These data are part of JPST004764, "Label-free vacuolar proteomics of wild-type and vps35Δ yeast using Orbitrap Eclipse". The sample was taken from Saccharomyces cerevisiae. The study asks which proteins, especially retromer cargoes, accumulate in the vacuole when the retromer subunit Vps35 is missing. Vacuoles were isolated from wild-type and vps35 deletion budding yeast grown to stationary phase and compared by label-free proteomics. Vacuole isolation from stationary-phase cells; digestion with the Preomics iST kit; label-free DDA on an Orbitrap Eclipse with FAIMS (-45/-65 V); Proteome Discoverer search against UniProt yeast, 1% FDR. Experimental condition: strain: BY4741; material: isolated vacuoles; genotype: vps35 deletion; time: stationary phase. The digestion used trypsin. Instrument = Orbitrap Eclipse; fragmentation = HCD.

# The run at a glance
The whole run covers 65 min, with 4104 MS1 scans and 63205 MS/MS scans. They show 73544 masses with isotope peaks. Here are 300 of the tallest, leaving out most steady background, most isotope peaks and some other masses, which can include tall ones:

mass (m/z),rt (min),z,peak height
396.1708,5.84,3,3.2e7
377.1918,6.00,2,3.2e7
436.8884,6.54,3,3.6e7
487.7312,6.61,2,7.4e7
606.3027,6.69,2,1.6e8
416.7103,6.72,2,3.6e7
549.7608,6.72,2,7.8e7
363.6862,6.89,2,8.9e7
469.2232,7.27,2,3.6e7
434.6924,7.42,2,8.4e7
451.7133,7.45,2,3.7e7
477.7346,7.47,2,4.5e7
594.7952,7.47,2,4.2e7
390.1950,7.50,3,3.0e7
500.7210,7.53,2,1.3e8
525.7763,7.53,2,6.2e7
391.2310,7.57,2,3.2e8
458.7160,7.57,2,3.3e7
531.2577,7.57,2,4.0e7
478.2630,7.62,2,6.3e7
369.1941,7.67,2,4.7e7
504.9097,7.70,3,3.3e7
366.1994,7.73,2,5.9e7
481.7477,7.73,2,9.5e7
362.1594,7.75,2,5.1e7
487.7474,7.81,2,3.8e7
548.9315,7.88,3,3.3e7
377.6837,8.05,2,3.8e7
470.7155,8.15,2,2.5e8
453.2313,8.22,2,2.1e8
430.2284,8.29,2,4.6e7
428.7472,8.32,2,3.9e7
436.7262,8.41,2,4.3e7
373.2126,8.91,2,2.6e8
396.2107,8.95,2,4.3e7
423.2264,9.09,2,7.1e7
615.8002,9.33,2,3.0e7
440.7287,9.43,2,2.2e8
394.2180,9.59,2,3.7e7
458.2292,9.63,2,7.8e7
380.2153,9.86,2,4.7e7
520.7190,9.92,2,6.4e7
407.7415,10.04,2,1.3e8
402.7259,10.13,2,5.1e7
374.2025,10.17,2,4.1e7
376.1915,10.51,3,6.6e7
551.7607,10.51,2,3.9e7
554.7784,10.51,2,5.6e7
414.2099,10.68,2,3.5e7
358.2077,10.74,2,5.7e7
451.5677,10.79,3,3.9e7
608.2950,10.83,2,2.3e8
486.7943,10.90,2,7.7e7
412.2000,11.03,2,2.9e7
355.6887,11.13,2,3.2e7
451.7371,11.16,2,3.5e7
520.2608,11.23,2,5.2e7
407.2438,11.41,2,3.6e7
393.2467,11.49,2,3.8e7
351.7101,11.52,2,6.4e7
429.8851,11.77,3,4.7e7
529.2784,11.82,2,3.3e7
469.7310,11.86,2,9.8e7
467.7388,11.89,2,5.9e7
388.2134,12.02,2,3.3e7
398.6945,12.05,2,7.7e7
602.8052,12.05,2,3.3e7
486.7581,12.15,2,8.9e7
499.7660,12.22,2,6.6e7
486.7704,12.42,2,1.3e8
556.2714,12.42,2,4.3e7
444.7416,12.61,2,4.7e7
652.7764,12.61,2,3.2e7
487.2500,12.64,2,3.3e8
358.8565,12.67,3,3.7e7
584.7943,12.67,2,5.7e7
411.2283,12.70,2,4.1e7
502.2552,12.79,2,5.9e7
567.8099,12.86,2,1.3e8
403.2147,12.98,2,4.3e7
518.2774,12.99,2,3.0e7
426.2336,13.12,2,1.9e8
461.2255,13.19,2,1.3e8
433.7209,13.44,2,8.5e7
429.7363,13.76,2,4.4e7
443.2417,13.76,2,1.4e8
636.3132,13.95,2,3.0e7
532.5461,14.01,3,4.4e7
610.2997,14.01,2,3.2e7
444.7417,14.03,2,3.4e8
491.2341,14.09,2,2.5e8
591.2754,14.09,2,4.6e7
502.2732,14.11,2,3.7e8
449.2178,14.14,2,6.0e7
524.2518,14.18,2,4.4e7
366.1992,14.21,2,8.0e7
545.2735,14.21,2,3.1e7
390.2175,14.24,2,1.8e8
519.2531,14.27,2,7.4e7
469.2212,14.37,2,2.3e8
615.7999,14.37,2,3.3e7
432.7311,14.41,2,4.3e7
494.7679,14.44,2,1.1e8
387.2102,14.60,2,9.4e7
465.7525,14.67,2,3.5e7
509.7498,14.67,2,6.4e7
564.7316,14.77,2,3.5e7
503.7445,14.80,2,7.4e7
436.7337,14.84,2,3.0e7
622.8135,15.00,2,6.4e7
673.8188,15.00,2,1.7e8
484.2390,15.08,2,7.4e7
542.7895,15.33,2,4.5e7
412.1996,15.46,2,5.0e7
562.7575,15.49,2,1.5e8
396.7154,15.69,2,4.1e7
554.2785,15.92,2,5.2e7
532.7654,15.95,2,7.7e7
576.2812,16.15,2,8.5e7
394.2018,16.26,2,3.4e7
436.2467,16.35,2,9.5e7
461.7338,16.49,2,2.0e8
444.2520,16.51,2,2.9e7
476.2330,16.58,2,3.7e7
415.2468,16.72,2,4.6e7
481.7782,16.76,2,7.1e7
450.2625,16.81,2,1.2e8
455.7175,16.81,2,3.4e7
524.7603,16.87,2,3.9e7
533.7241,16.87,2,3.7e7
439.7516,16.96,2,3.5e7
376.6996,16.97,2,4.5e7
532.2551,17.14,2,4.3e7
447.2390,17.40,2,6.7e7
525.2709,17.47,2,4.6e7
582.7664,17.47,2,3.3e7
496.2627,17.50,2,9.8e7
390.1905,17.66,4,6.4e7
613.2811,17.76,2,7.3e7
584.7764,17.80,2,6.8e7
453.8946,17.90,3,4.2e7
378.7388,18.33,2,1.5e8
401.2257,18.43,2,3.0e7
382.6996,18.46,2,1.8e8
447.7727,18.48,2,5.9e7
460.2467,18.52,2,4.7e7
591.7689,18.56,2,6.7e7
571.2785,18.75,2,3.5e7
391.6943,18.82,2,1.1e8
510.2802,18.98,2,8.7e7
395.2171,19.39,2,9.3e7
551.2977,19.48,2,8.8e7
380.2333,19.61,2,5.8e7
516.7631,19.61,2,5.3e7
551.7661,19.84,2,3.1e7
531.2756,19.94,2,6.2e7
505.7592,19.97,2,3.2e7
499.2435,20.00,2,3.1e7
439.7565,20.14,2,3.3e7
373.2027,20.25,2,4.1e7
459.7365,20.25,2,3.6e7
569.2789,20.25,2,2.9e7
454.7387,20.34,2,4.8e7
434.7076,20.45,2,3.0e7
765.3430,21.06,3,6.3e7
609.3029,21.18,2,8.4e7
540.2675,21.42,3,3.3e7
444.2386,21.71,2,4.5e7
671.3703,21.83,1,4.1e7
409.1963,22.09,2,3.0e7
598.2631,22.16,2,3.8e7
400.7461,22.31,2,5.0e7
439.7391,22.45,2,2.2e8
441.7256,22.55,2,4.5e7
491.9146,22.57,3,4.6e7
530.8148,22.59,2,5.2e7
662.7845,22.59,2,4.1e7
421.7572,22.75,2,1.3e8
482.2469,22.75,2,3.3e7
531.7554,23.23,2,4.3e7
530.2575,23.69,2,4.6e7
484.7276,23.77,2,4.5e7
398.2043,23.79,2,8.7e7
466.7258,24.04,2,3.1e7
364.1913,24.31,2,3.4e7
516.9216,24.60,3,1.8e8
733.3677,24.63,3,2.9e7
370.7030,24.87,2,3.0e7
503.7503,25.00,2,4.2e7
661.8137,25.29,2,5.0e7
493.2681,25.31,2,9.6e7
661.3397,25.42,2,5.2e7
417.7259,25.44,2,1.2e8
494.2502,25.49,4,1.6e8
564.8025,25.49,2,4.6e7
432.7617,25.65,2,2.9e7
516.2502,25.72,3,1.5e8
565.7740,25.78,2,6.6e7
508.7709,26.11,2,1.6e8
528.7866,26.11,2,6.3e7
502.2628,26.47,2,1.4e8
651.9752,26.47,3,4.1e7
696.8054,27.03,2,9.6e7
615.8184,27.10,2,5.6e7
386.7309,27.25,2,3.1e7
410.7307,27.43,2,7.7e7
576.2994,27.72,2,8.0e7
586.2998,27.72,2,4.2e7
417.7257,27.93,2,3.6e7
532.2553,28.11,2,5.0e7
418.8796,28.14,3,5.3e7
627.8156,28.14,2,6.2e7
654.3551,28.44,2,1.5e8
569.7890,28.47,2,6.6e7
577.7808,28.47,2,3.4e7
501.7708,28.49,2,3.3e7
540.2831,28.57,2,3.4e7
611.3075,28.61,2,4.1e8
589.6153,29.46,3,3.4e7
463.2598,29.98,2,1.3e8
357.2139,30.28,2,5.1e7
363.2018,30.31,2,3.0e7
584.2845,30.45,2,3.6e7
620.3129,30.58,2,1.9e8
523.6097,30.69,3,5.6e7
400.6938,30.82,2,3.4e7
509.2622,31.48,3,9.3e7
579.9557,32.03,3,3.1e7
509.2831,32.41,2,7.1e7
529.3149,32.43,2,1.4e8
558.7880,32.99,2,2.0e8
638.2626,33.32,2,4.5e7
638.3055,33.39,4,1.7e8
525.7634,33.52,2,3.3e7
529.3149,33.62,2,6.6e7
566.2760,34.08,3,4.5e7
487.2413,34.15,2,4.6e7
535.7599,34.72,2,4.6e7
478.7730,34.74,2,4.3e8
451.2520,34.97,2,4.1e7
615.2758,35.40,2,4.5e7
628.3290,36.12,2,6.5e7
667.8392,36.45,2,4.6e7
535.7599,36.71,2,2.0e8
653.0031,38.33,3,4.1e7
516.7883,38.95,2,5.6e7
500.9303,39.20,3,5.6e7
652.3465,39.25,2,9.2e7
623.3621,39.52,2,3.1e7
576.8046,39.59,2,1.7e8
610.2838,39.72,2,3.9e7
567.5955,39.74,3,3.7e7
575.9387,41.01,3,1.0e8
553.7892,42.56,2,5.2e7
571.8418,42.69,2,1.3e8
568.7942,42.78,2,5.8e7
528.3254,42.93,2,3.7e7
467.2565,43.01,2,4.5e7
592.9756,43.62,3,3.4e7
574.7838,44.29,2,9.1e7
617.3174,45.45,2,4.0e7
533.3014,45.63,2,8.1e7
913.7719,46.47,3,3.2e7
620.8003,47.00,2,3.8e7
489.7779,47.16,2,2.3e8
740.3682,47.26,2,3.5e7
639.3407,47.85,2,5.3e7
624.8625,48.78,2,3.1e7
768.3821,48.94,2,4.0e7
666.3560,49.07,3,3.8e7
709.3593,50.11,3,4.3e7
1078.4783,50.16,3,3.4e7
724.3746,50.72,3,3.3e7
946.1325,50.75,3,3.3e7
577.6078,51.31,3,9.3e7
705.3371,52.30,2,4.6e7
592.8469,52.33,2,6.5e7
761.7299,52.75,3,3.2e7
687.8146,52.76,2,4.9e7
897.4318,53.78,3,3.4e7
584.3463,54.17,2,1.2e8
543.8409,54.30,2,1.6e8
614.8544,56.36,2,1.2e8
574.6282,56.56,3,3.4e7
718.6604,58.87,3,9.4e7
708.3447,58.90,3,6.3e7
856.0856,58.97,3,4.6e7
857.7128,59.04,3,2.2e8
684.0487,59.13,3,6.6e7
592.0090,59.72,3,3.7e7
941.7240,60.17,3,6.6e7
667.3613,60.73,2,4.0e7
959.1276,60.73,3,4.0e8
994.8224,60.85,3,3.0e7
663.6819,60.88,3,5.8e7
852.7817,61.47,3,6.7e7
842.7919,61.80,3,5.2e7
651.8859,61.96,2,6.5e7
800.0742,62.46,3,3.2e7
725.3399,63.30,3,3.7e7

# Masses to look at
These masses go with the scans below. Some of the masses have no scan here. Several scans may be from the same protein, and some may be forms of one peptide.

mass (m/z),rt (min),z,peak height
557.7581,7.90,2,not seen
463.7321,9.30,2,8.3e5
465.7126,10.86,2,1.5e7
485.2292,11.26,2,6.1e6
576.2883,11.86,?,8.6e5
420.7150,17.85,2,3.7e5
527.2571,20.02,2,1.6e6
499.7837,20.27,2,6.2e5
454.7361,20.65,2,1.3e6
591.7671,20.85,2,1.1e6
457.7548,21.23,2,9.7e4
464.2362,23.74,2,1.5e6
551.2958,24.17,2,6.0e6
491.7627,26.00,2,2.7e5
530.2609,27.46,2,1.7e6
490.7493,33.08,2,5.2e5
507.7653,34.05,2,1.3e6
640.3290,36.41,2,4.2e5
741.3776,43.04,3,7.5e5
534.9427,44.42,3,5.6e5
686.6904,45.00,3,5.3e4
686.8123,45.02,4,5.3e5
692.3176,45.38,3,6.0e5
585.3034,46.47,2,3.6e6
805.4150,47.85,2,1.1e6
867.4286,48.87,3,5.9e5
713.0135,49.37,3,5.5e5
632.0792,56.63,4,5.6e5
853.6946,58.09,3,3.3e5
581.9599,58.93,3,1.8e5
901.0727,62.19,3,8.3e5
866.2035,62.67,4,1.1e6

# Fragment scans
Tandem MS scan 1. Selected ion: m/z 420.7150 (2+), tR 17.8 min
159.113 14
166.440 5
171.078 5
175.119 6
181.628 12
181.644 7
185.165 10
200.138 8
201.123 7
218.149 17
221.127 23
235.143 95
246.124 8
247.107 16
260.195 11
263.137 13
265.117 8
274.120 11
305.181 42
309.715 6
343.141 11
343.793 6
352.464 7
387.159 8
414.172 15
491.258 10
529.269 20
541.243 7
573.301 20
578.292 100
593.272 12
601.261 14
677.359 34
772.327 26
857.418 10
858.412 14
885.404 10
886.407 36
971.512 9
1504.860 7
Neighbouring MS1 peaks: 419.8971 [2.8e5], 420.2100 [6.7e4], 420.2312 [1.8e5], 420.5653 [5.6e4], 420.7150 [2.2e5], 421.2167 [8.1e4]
Candidate peptides:
* YVSWSAK (99%)
Source protein: Prolyl 3,4-dihydroxylase TPA1 (TPA1, P40032)
Interpreted peaks: y5 = 578.292, a2 = 235.143, y3 = 305.181, y6 = 677.359, y2 = 218.149, b2 = 263.137, int SW = 274.120, y4 = 491.258, int SW-28 = 246.124, y2-18 = 200.138, y2-17 = 201.123

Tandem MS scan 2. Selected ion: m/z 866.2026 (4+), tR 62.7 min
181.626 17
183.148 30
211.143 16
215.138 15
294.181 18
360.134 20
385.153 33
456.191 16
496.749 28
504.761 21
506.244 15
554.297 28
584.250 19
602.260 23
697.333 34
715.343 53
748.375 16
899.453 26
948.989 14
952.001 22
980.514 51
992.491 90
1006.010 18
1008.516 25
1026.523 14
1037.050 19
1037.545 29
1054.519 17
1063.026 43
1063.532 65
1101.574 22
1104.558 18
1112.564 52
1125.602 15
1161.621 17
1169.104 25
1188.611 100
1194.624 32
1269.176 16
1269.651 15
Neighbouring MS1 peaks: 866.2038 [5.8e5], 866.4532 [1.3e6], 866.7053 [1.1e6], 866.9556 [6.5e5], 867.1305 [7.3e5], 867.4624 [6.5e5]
Candidate peptides:
* ELC[Carbamidomethyl]AQLPITVLVNNVGQSHSIPVPFLETEEK (99%)
Source protein: Very-long-chain 3-oxoacyl-CoA reductase (IFA38, P38286) (or a close relative)
Interpreted peaks: y10 = 1188.611, y8 = 992.491, y19(2+) iso1 = 1063.532, b6 = 715.343, y20(2+) = 1112.564, y19(2+) = 1063.026, b6-18 = 697.333, b3-18 = 385.153, int LP-28 = 183.148, b19(2+) = 1037.545, y8(2+) = 496.749, y16(2+) = 899.453, b9-18 = 1008.516, y21(2+) = 1169.104, b5 = 602.260, int C[Carbamidomethyl]AQ = 360.134, b5-18 = 584.250, y18(2+) = 1006.010, int PVP = 294.181, y19-17(2+) = 1054.519, int LP = 211.143, y6 = 748.375, b4-18 = 456.191, y23(2+) = 1269.176, y4 = 506.244, b10 = 1125.602, a2 = 215.138, b9 = 1026.523, y17(2+) = 948.989

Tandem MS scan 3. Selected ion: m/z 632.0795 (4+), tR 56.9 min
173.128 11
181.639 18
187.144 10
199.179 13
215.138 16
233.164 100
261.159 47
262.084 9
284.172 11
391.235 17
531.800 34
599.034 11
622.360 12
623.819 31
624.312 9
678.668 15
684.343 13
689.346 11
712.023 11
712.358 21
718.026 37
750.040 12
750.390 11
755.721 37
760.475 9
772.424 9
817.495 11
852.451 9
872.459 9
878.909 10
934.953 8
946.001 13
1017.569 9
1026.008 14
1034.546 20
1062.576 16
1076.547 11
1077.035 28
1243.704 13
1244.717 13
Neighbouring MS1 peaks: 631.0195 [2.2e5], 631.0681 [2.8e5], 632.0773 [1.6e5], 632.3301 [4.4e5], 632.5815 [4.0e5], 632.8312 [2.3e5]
Candidate peptides:
* FLITC[Carbamidomethyl]FEAHYPESLGHLLIHK (99%)
Source protein: Phosphatidylinositol transfer protein CSR1 (CSR1, Q06705)
Interpreted peaks: a2 = 233.164, b2 = 261.159, y18(3+) = 718.026, y19(3+) = 755.721, int IT = 215.138, y17(2+) = 1026.008, y11 iso1 = 1244.717, y11 = 1243.704, y16(2+) = 946.001, y17(3+) = 684.343, y11(2+) = 622.360, y7 = 817.495, y18(2+) = 1076.547, y2 = 284.172, int IT-28 = 187.144, y13(2+) = 772.424, y15(2+) = 872.459, y6 = 760.475, int TC[Carbamidomethyl] = 262.084

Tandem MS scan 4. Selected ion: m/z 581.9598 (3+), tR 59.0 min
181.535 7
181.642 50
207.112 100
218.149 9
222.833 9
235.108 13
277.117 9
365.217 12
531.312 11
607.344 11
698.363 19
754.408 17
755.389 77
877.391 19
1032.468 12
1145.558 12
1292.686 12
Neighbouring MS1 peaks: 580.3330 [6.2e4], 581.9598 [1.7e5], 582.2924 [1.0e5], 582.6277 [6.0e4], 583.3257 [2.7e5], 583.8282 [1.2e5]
Candidate peptides:
* SFNADRDAIFELFAK (99%)
Source protein: Nuclear localization sequence-binding protein (NSR1, P27476)
Interpreted peaks: a2 = 207.112, y13(2+) = 755.389, b8 = 877.391, y12(2+) = 698.363, y6 = 754.408, b2 = 235.108, y3 = 365.217, y5 = 607.344, y2 = 218.149, int FE = 277.117

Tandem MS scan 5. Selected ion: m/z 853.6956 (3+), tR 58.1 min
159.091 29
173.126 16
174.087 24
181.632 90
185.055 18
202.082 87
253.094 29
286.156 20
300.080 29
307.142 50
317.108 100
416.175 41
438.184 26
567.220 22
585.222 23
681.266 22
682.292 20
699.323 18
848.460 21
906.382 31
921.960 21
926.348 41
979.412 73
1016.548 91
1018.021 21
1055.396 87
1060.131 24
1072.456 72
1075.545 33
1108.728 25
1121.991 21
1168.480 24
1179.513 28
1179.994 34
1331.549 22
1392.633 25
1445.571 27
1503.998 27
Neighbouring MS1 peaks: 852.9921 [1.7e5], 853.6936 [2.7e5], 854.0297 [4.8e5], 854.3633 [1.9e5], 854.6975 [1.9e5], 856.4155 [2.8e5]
Candidate peptides:
* NSDVWFLDHNYIENMNEMC[Carbamidomethyl]K (99%)
Source protein: 26S proteasome regulatory subunit RPN8 (RPN8, Q08723)
Interpreted peaks: b3 = 317.108, b2 = 202.082, y8 = 1055.396, y15(2+) = 979.412, y16(2+) = 1072.456, y2 = 307.142, y7 = 926.348, b4 = 416.175, int DH = 253.094, b3-17 = 300.080, immonium W = 159.091, y18(2+) = 1179.513, y11 = 1445.571, y3 = 438.184, y9 = 1168.480, a2 = 174.087, b5-17 = 585.222, y10 = 1331.549, y4 = 567.220, y5 = 681.266, y17(2+) = 1121.991, int VW = 286.156, b2-17 = 185.055

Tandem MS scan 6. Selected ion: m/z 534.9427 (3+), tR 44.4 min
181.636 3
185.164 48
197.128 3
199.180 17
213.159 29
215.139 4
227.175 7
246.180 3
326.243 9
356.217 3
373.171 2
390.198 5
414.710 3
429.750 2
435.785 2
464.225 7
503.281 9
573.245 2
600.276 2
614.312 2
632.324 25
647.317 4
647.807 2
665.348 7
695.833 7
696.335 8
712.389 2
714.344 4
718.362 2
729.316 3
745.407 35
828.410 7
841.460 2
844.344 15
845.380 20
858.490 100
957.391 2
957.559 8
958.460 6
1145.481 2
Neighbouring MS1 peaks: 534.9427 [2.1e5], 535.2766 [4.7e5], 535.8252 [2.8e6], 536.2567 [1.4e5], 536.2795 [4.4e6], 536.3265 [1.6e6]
Candidate peptides:
* VLPGFSFHDVEEVK (90%)
Source protein: Prolyl 3,4-dihydroxylase TPA1 (TPA1, P40032)
Interpreted peaks: a2 = 185.164, b2 = 213.159, y12(2+) iso1 = 696.335, y12(3+) = 464.225, y12(2+) = 695.833, y2 = 246.180, y6 = 718.362

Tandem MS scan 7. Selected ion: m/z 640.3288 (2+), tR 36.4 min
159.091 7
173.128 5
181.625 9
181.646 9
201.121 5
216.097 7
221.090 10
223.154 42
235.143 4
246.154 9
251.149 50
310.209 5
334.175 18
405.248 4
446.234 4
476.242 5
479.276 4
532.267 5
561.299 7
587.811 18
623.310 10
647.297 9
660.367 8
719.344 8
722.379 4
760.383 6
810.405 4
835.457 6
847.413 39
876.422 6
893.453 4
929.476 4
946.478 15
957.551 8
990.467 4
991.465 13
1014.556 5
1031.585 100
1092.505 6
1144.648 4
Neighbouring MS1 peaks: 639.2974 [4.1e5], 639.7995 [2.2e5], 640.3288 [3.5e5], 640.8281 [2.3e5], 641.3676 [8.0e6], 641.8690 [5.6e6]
Candidate peptides:
* YGLVSIDGNDVK (99%)
Source protein: 1,3-beta-glucanosyltransferase GAS1 (GAS1, P22146)
Interpreted peaks: y8 = 847.413, b3 = 334.175, y9 = 946.478, b2 = 221.090, y6 = 647.297, y7 = 760.383, y5 = 532.267

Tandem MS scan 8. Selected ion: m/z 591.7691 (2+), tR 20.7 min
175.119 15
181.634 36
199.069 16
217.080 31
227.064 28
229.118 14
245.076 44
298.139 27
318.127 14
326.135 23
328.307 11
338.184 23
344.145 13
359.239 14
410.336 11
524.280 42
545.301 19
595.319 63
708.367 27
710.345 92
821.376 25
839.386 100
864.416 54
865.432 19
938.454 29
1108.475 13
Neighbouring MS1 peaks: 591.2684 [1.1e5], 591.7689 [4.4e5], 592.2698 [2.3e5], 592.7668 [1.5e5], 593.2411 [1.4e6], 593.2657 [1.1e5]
Candidate peptides:
* EDVEDASVYR (90%)
Source protein: Prolyl 3,4-dihydroxylase TPA1 (TPA1, P40032)
Interpreted peaks: y7 = 839.386, y6 = 710.345, y5 = 595.319, b2 = 245.076, y4 = 524.280, a2 = 217.080, y8 = 938.454, b2-18 = 227.064, y7-18 = 821.376, b3-18 = 326.135, y2 = 338.184, y1 = 175.119, int VE = 229.118, b3 = 344.145

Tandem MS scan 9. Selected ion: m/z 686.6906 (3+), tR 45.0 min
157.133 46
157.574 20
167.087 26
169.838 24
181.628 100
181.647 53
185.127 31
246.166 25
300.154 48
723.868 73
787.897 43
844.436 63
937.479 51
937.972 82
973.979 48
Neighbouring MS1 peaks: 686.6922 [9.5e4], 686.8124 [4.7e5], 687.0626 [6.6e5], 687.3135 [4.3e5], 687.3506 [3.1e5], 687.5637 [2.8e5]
Candidate peptides:
* ALDALQGEYIDNRPVRLD (90%)
Source protein: Nuclear localization sequence-binding protein (NSR1, P27476)
Interpreted peaks: y12(2+) = 723.868, y14(2+) = 844.436, y16(2+) = 937.479, b3 = 300.154, a2 = 157.133, y13(2+) = 787.897, b2 = 185.127

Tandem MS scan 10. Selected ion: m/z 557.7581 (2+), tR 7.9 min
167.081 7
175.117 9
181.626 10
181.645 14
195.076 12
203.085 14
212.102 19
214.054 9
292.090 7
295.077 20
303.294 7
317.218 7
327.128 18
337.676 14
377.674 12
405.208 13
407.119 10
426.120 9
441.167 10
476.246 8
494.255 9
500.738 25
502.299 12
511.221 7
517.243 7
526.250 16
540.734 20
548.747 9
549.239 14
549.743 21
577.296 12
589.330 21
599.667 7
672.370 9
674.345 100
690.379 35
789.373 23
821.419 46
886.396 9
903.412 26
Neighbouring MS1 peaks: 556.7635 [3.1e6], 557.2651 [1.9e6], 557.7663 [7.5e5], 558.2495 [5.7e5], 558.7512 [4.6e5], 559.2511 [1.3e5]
Candidate peptides:
* NPNDPTATER (99%)
Source protein: DnaJ-like protein 1 (DJP1, P40564)
Interpreted peaks: y6 = 674.345, y8 = 903.412, y9(2+) = 500.738, y7 = 789.373, b2 = 212.102, int PND = 327.128, prec-17(2+) = 549.239, y6(2+) = 337.676, y3 = 405.208, y5 = 577.296, b2-17 = 195.076, b4 = 441.167, y8-17 = 886.396, prec-18(2+) = 548.747, y1 = 175.117, y4 = 476.246
Probably mixed in: M[Oxidation]M[Oxidation]MTSGQAVK [z=2] - b2 = 295.077, y3 = 317.218, b3 = 426.120, y5 = 502.299, y6 = 589.330, y7 = 690.379, y8 = 821.419

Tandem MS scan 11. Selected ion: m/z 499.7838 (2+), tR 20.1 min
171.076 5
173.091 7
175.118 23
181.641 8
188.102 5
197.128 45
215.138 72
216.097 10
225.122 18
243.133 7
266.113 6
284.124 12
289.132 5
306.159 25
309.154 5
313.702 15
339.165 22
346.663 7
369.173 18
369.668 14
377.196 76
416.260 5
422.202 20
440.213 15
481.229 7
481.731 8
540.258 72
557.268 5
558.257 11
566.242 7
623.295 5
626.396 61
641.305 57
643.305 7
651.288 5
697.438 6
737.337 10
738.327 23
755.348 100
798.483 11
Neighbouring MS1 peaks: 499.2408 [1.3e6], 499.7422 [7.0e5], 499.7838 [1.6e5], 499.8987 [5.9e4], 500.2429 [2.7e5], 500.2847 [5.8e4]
Candidate peptides:
* EATAPLIQR (99%)
Source protein: 26S proteasome regulatory subunit RPN8 (RPN8, Q08723)
Interpreted peaks: y5 = 626.396, y1 = 175.118, y5(2+) = 313.702, b3-18 = 284.124, y7 = 798.483, a2 = 173.091, y6 = 697.438, y3 = 416.260

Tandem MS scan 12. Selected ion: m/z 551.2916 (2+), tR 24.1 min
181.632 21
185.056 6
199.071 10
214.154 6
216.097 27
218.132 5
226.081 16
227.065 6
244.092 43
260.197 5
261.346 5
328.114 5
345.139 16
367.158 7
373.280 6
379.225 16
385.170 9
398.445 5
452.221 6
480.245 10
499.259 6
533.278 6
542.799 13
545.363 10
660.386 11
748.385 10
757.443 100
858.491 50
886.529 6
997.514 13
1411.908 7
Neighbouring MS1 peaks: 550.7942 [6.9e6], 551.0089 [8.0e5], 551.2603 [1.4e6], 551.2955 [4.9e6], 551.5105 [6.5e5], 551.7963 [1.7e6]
Candidate peptides:
* NETPDATILK (99%)
Source protein: Phosphatidylinositol transfer protein CSR1 (CSR1, Q06705)
Interpreted peaks: y7 = 757.443, y8 = 858.491, b2 = 244.092, a2 = 216.097, y7(2+) = 379.225, b3 = 345.139, b2-18 = 226.081, y6 = 660.386, y5 = 545.363, int TPDA = 385.170, y3 = 373.280, b2-17 = 227.065, b3-17 = 328.114, y2 = 260.197

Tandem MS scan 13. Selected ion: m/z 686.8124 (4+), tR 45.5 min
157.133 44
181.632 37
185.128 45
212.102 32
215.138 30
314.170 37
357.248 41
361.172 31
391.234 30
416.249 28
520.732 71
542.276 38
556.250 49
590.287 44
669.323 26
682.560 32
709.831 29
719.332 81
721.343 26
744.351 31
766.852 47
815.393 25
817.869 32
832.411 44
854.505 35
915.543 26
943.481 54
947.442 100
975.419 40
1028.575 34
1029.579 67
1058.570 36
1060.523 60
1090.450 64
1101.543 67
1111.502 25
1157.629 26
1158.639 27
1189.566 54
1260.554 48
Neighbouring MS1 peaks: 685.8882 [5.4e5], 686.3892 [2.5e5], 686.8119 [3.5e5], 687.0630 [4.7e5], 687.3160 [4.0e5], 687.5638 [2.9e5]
Candidate peptides: no confident match

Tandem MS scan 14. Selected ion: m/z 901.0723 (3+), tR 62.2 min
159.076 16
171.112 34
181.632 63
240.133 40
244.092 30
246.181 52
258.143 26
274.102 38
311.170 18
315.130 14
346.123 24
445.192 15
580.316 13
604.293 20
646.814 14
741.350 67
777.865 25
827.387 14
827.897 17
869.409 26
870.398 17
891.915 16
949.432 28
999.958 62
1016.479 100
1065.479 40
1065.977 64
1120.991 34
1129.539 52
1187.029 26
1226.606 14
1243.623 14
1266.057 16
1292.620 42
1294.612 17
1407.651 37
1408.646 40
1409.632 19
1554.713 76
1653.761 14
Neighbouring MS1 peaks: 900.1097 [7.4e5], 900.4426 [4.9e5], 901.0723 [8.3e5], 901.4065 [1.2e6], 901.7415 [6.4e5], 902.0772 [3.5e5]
Candidate peptides:
* GISADQMTDEVFDYIFQHQDDVK (99%)
Source protein: Leucine--tRNA ligase, cytoplasmic (CDC60, P26637)
Interpreted peaks: y8 = 1016.479, y12 = 1554.713, y6 = 741.350, y17(2+) iso1 = 1065.977, y16(2+) = 999.958, y2 = 246.181, y10 = 1292.620, y11 iso1 = 1408.646, b3-18 = 240.133, y17(2+) = 1065.479, int SAD = 274.102, y11 = 1407.651, y18-17(2+) = 1120.991, b2 = 171.112, int DQ = 244.092, y15(2+) = 949.432, b3 = 258.143, y7 = 869.409, y19(2+) = 1187.029, y12(2+) = 777.865, int TDE = 346.123, y5 = 604.293, b4-18 = 311.170, y14(2+) = 891.915, y21(2+) = 1266.057, int SA = 159.076, int TDEV = 445.192, y13 = 1653.761, y10(2+) = 646.814, int ADQ = 315.130, y13(2+) = 827.387

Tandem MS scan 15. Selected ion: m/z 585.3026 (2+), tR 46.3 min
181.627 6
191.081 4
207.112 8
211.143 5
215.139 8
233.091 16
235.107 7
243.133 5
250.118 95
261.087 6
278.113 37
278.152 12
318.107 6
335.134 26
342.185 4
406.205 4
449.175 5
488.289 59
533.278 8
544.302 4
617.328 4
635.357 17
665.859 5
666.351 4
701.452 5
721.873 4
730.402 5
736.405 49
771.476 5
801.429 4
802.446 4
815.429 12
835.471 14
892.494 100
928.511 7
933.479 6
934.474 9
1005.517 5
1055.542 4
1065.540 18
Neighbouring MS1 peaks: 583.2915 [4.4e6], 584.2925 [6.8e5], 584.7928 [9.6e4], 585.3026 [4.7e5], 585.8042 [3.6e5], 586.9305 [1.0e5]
Candidate peptides:
* NYGVTFPIMK (99%)
Source protein: Glutathione peroxidase-like peroxiredoxin 2 (GPX2, P38143) (or a close relative)
Interpreted peaks: y8 = 892.494, a2 = 250.118, y4 = 488.289, y6 = 736.405, b2 = 278.113, b3 = 335.134, y5 = 635.357, y7 = 835.471, y2 = 278.152, b2-17 = 261.087, b3-17 = 318.107, int PI = 211.143, int PIM = 342.185

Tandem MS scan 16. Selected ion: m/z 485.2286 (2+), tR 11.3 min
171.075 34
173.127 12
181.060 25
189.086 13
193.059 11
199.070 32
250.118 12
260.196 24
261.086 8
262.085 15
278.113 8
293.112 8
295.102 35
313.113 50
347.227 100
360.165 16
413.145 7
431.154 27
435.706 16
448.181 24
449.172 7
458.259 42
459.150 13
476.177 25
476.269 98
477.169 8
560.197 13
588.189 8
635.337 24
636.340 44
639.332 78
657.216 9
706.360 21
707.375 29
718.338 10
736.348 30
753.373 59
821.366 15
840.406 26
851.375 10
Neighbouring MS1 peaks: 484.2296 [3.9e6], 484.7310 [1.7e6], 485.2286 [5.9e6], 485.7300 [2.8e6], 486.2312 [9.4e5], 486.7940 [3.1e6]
Candidate peptides:
* ESNYESIK (99%)
Source protein: Very-long-chain 3-oxoacyl-CoA reductase (IFA38, P38286) (or a close relative)
Interpreted peaks: y3 = 347.227, y4 = 476.269, y5 = 639.332, y6 = 753.373, b3-18 = 313.113, y4-18 = 458.259, b2-18 = 199.070, y6-17 = 736.348, y7 = 840.406, b4-18 = 476.177, y2 = 260.196, a2 = 189.086, int NY-28 = 250.118, int YE = 293.112, int NY = 278.113

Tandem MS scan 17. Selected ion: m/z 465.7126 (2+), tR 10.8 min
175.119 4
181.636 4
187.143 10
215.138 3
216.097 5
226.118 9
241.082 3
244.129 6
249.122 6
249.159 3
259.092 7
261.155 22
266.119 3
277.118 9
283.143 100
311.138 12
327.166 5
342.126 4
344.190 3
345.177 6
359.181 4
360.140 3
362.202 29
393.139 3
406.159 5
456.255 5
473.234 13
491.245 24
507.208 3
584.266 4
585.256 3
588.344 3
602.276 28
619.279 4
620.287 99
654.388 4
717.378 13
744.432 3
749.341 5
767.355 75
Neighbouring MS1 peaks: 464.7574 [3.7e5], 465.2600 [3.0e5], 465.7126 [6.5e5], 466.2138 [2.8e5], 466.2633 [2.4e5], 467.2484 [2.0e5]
Candidate peptides:
* YFEETNK (99%)
Source protein: 1,3-beta-glucanosyltransferase GAS1 (GAS1, P22146)
Interpreted peaks: a2 = 283.143, y5 = 620.287, y6 = 767.355, y3 = 362.202, y5-18 = 602.276, y4 = 491.245, y2 = 261.155, y4-18 = 473.234, b2 = 311.138, int FE = 277.118, int EE = 259.092, y2-17 = 244.129, int FE-28 = 249.122, y3-17 = 345.177, int FEE = 406.159, int TN = 216.097, y6-18 = 749.341, int EET-18 = 342.126, int EE-18 = 241.082, int EET = 360.140, int FEET = 507.208, y3-18 = 344.190

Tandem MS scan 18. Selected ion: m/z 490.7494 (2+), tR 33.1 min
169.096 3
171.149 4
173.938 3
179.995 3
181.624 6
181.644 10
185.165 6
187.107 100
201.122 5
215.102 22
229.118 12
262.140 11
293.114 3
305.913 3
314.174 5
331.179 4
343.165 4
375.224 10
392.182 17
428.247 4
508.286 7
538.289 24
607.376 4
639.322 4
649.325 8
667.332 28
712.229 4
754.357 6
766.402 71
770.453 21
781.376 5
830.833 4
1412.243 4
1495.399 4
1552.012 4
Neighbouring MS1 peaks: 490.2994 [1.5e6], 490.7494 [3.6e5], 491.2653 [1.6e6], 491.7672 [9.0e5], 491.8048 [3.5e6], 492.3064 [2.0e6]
Candidate peptides:
* DVVEYLDK (99%)
Source protein: 26S proteasome regulatory subunit RPN8 (RPN8, Q08723)
Interpreted peaks: a2 = 187.107, y6 = 766.402, y5 = 667.332, y4 = 538.289, b2 = 215.102, int VEY = 392.182, int VE = 229.118, y2 = 262.140, y3 = 375.224, y5-18 = 649.325, b3 = 314.174, int VE-28 = 201.122, int EY = 293.114

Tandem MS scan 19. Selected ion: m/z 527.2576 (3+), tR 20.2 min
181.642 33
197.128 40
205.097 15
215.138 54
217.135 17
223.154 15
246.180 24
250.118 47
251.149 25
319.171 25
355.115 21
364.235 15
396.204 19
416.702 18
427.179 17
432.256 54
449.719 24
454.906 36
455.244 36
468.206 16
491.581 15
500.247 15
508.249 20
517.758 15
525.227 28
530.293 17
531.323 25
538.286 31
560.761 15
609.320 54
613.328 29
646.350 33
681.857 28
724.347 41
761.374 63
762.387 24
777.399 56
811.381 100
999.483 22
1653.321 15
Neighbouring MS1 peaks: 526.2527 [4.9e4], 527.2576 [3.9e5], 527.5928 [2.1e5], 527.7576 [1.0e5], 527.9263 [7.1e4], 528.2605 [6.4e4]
Candidate peptides:
* GC[Carbamidomethyl]HLLTHDDVIGSR (99%)
Source protein: Prolyl 3,4-dihydroxylase TPA1 (TPA1, P40032)
Interpreted peaks: y7 = 761.374, y4 = 432.256, y12(3+) iso1 = 455.244, y12(3+) = 454.906, y6 = 646.350, y11(2+) = 613.328, b9(2+) = 525.227, y12(2+) = 681.857, y5 = 531.323, y3 = 319.171, y8(2+) = 449.719, y9 = 999.483, b3 = 355.115, y13(3+) = 508.249, b4 = 468.206, int HLL = 364.235, y9(2+) = 500.247
Probably mixed in: EISDAYEVK [z=2] - y2 = 246.180, y4 = 538.286, y5 = 609.320, y6 = 724.347, y7 = 811.381

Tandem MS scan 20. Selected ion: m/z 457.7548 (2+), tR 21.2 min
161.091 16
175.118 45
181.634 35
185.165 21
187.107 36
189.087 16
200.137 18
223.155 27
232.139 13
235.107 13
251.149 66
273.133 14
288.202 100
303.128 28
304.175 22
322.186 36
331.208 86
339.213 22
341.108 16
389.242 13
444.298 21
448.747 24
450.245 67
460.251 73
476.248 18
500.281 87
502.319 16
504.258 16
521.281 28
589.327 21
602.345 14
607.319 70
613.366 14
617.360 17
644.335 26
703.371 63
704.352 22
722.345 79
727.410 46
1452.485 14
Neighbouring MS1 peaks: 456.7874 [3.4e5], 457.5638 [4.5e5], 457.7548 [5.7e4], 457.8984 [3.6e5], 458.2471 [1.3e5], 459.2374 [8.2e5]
Candidate peptides: no reliable match

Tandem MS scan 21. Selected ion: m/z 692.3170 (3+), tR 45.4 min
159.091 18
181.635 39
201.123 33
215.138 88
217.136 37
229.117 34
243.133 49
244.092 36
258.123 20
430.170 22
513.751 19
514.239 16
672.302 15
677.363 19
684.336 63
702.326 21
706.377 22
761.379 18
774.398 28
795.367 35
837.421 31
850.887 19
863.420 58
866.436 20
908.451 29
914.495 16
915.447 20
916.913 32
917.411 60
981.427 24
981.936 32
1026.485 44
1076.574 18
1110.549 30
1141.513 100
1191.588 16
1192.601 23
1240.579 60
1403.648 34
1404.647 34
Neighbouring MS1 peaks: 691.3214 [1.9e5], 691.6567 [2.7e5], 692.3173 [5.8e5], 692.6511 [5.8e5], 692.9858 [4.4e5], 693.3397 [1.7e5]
Candidate peptides:
* LEDQWYVDYGEESWKK (99%)
Source protein: Leucine--tRNA ligase, cytoplasmic (CDC60, P26637)
Interpreted peaks: y9 = 1141.513, a2 = 215.138, y10 = 1240.579, b7-17 = 917.411, y7 = 863.420, b2 = 243.133, y8 = 1026.485, int DQ = 244.092, y12(2+) = 795.367, y11 iso1 = 1404.647, y11 = 1403.648, y14(2+) = 916.913, y15(2+) iso1 = 981.936, y15(2+) = 981.427, int DQW = 430.170, y11(2+) = 702.326, y8(2+) = 513.751, y13-17(2+) = 850.887, y5 = 677.363, immonium W = 159.091, b5 = 672.302

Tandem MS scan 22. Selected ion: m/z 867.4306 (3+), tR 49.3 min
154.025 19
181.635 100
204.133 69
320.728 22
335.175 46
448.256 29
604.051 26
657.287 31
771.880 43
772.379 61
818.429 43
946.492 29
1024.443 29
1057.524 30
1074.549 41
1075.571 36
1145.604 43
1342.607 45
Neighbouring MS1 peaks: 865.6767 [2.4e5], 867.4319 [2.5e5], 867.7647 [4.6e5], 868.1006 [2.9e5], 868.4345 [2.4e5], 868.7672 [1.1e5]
Candidate peptides:
* DGNEQIKPTTEELAQQEQLLMGK (90%)
Source protein: DnaJ-like protein 1 (DJP1, P40564)
Interpreted peaks: y2 = 204.133, y3 = 335.175, b12 = 1342.607, y7 = 818.429, y10 = 1145.604, y9 = 1074.549, b6 = 657.287, y9-17 = 1057.524, y8 = 946.492, y4 = 448.256

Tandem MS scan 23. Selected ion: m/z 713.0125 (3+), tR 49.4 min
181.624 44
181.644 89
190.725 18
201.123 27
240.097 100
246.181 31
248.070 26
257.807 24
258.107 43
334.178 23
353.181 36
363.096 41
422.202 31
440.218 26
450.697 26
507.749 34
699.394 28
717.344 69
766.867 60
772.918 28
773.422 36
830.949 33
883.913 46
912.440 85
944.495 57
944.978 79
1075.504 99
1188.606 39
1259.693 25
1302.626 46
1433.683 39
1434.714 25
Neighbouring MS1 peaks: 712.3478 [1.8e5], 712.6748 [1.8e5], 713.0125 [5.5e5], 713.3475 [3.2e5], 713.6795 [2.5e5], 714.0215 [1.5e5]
Candidate peptides:
* EQLSFVMNLYYEK[Carbamidomethyl]SGGSK (35%)
Source protein: 1,3-beta-glucanosyltransferase GAS1 (GAS1, P22146), if the peptide is right
Interpreted peaks: b2-18 = 240.097, y9 = 1075.504, y8 = 912.440, y12(2+) = 717.344, y13(2+) = 766.867, y11 = 1302.626, y15(2+) = 883.913, b2 = 258.107, y12 = 1433.683, y10 = 1188.606, b3-18 = 353.181, int LS = 201.123, b4-18 = 440.218, int SFV = 334.178

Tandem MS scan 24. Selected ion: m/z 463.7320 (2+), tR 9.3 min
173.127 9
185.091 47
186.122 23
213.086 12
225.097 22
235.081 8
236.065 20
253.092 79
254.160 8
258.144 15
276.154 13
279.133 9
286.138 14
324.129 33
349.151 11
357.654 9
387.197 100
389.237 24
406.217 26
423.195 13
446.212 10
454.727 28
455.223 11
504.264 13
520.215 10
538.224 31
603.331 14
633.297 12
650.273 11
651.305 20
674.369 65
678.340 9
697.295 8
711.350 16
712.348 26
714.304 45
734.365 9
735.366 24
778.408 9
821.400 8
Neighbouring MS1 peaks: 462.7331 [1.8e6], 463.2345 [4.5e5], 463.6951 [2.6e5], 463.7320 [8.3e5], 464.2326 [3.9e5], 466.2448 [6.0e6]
Candidate peptides:
* DHAVDLEK (99%)
Source protein: Ribosome biogenesis protein BMS1 (BMS1, Q08965)
Interpreted peaks: b2 = 253.092, y6 = 674.369, b3 = 324.129, b5 = 538.224, prec-18(2+) = 454.727, y7(2+) = 406.217, y3 = 389.237, a2 = 225.097, b6 = 651.305, y2-18 = 258.144, int AVD = 286.138, y5 = 603.331, y4 = 504.264, b4 = 423.195, y2 = 276.154, b6-18 = 633.297, b5-18 = 520.215, b2-18 = 235.081

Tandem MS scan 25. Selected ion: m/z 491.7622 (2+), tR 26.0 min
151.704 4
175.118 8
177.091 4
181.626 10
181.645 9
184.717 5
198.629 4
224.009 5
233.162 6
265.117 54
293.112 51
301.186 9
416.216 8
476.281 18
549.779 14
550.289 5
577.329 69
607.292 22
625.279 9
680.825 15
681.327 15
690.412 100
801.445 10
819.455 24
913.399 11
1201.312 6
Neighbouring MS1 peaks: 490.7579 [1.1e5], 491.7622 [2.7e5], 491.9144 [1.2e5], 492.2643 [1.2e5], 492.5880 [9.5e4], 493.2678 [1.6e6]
Candidate peptides:
* YEITSTLR (99%)
Source protein: DnaJ-like protein 1 (DJP1, P40564)
Interpreted peaks: y6 = 690.412, y5 = 577.329, a2 = 265.117, b2 = 293.112, y7 = 819.455, y4 = 476.281, y7-18 = 801.445, y1 = 175.118

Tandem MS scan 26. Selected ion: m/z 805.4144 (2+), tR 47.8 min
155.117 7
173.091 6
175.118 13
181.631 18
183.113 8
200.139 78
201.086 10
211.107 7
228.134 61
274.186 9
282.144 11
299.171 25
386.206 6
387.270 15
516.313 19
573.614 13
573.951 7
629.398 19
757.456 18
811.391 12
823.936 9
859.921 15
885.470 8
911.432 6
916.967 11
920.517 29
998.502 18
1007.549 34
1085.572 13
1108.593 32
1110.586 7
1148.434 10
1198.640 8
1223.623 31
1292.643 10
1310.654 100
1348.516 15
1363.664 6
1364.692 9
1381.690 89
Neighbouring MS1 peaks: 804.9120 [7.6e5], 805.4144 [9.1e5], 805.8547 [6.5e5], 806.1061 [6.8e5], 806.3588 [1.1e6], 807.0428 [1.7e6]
Candidate peptides: unassigned

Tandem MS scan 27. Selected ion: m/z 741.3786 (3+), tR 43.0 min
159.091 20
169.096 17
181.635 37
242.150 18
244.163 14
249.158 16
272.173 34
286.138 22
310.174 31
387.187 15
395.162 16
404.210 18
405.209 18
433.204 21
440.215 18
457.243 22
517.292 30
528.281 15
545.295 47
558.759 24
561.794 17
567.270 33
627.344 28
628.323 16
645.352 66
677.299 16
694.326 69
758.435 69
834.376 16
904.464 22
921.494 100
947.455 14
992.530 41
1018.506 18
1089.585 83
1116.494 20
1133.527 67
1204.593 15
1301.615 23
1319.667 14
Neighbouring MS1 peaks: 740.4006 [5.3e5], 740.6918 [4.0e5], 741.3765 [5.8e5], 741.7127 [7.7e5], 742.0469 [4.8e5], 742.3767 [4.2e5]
Candidate peptides:
* WIEHQPLNDPAYIQLQEK (99%)
Source protein: Phosphatidylinositol transfer protein CSR1 (CSR1, Q06705)
Interpreted peaks: y7 = 921.494, y9 = 1089.585, y6 = 758.435, b5 = 694.326, b9 = 1133.527, y5 = 645.352, y9(2+) = 545.295, y8 = 992.530, a2 = 272.173, b9(2+) = 567.270, y4 = 517.292, y5-18 = 627.344, b9-17(2+) = 558.759, b11 = 1301.615, b7 = 904.464, immonium W = 159.091, b9-17 = 1116.494, int YIQ = 405.209, int IQ = 242.150, y3 = 404.210, b8 = 1018.506, int PA = 169.096, int EHQ = 395.162, y5-17 = 628.323, b5-17 = 677.299, y3-17 = 387.187

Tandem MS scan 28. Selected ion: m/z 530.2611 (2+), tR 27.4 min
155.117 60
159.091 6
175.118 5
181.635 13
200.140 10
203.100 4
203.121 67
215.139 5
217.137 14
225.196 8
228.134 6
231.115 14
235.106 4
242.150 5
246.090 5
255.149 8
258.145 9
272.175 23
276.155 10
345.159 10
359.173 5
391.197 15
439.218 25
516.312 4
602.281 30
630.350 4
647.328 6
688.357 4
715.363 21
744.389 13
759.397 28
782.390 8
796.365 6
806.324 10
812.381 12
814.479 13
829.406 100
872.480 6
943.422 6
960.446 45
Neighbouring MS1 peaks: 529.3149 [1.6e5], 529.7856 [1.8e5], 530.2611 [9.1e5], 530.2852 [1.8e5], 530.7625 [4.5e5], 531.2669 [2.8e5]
Candidate peptides:
* VMNLYYEK (99%)
Source protein: 1,3-beta-glucanosyltransferase GAS1 (GAS1, P22146)
Interpreted peaks: y6 = 829.406, a2 = 203.121, y7 = 960.446, y4 = 602.281, y3 = 439.218, y5 = 715.363, int NLY = 391.197, b2 = 231.115, y6-17 = 812.381, b3 = 345.159, y2 = 276.155, int NL-28 = 200.140, y2-18 = 258.145, int NL = 228.134, y7-17 = 943.422, int MN = 246.090, int MNL = 359.173

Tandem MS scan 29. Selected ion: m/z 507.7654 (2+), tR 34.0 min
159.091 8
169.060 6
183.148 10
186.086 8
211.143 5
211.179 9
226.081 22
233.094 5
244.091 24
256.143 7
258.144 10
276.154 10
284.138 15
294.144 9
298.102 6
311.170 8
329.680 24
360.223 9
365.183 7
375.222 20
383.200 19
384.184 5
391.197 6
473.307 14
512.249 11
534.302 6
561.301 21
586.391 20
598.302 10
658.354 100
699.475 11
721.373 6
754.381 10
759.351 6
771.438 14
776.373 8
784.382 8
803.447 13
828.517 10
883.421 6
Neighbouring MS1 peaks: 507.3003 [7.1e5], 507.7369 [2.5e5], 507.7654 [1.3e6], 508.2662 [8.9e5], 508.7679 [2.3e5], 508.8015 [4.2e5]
Candidate peptides:
* ENLPWVEK (99%)
Source protein: Replication factor C subunit 3 (RFC3, P38629)
Interpreted peaks: y5 = 658.354, y5(2+) = 329.680, b2 = 244.091, b2-18 = 226.081, y4 = 561.301, y3 = 375.222, int PW = 284.138, y6 = 771.438, int PWVE = 512.249, y2 = 276.154, int LP-28 = 183.148, y2-18 = 258.144, immonium W = 159.091, int PW-28 = 256.143, int LP = 211.143

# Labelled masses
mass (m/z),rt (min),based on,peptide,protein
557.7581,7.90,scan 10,NPNDPTATER,DJP1
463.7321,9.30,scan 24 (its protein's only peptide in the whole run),DHAVDLEK,BMS1 (rests on one peptide)
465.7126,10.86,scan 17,YFEETNK,GAS1
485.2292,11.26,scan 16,ESNYESIK,IFA38 (or a close relative)
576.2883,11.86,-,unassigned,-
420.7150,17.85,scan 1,YVSWSAK,TPA1
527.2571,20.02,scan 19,GC[Carbamidomethyl]HLLTHDDVIGSR,TPA1
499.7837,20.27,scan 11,EATAPLIQR,RPN8
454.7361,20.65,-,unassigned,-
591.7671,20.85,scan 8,EDVEDASVYR,TPA1
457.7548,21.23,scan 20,unassigned,-
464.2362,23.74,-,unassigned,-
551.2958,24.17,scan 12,NETPDATILK,CSR1
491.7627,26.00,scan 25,YEITSTLR,DJP1
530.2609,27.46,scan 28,VMNLYYEK,GAS1
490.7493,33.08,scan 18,DVVEYLDK,RPN8
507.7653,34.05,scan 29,ENLPWVEK,RFC3
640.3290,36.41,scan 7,YGLVSIDGNDVK,GAS1
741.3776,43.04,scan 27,WIEHQPLNDPAYIQLQEK,CSR1
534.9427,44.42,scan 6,VLPGFSFHDVEEVK,TPA1
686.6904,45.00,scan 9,ALDALQGEYIDNRPVRLD,NSR1
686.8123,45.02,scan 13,unassigned,-
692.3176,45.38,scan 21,LEDQWYVDYGEESWKK,CDC60
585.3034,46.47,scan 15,NYGVTFPIMK,GPX2 (or a close relative)
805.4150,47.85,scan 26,unassigned,-
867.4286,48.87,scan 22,DGNEQIKPTTEELAQQEQLLMGK,DJP1
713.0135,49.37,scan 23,EQLSFVMNLYYEK[Carbamidomethyl]SGGSK (only a guess),"GAS1, if the peptide is right"
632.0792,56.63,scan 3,FLITC[Carbamidomethyl]FEAHYPESLGHLLIHK,CSR1
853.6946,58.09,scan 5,NSDVWFLDHNYIENMNEMC[Carbamidomethyl]K,RPN8
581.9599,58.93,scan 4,SFNADRDAIFELFAK,NSR1
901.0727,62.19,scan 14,GISADQMTDEVFDYIFQHQDDVK,CDC60
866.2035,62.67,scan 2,ELC[Carbamidomethyl]AQLPITVLVNNVGQSHSIPVPFLETEEK,IFA38 (or a close relative)

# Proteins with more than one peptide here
- Scans 1, 6, 8 and 19: 4 peptides of Prolyl 3,4-dihydroxylase TPA1 (TPA1, P40032). These scans cover residues 153-166, 220-233, 571-580 and 614-620 of its 644 residues.
- Scans 2 and 16: 2 peptides of Very-long-chain 3-oxoacyl-CoA reductase (IFA38, P38286). These scans cover residues 126-164 of its 347 residues. Each could also come from a close relative.
- Scans 3, 12 and 27: 3 peptides of Phosphatidylinositol transfer protein CSR1 (CSR1, Q06705). These scans cover residues 105-114, 243-263 and 358-375 of its 408 residues.
- Scans 4 and 9: 2 peptides of Nuclear localization sequence-binding protein (NSR1, P27476). These scans cover residues 275-289 and 324-341 of its 414 residues.
- Scans 5, 11 and 18: 3 peptides of 26S proteasome regulatory subunit RPN8 (RPN8, Q08723). These scans cover residues 62-81, 206-213 and 325-333 of its 338 residues.
- Scans 7, 17 and 28: 3 peptides of 1,3-beta-glucanosyltransferase GAS1 (GAS1, P22146). These scans cover residues 296-314 and 430-437 of its 559 residues. Scan 23 may belong here too.
- Scans 10, 22 and 25: 3 peptides of DnaJ-like protein 1 (DJP1, P40564). These scans cover residues 38-47, 331-353 and 364-371 of its 432 residues.
- Scans 14 and 21: 2 peptides of Leucine--tRNA ligase, cytoplasmic (CDC60, P26637). These scans cover residues 542-557 and 639-661 of its 1090 residues.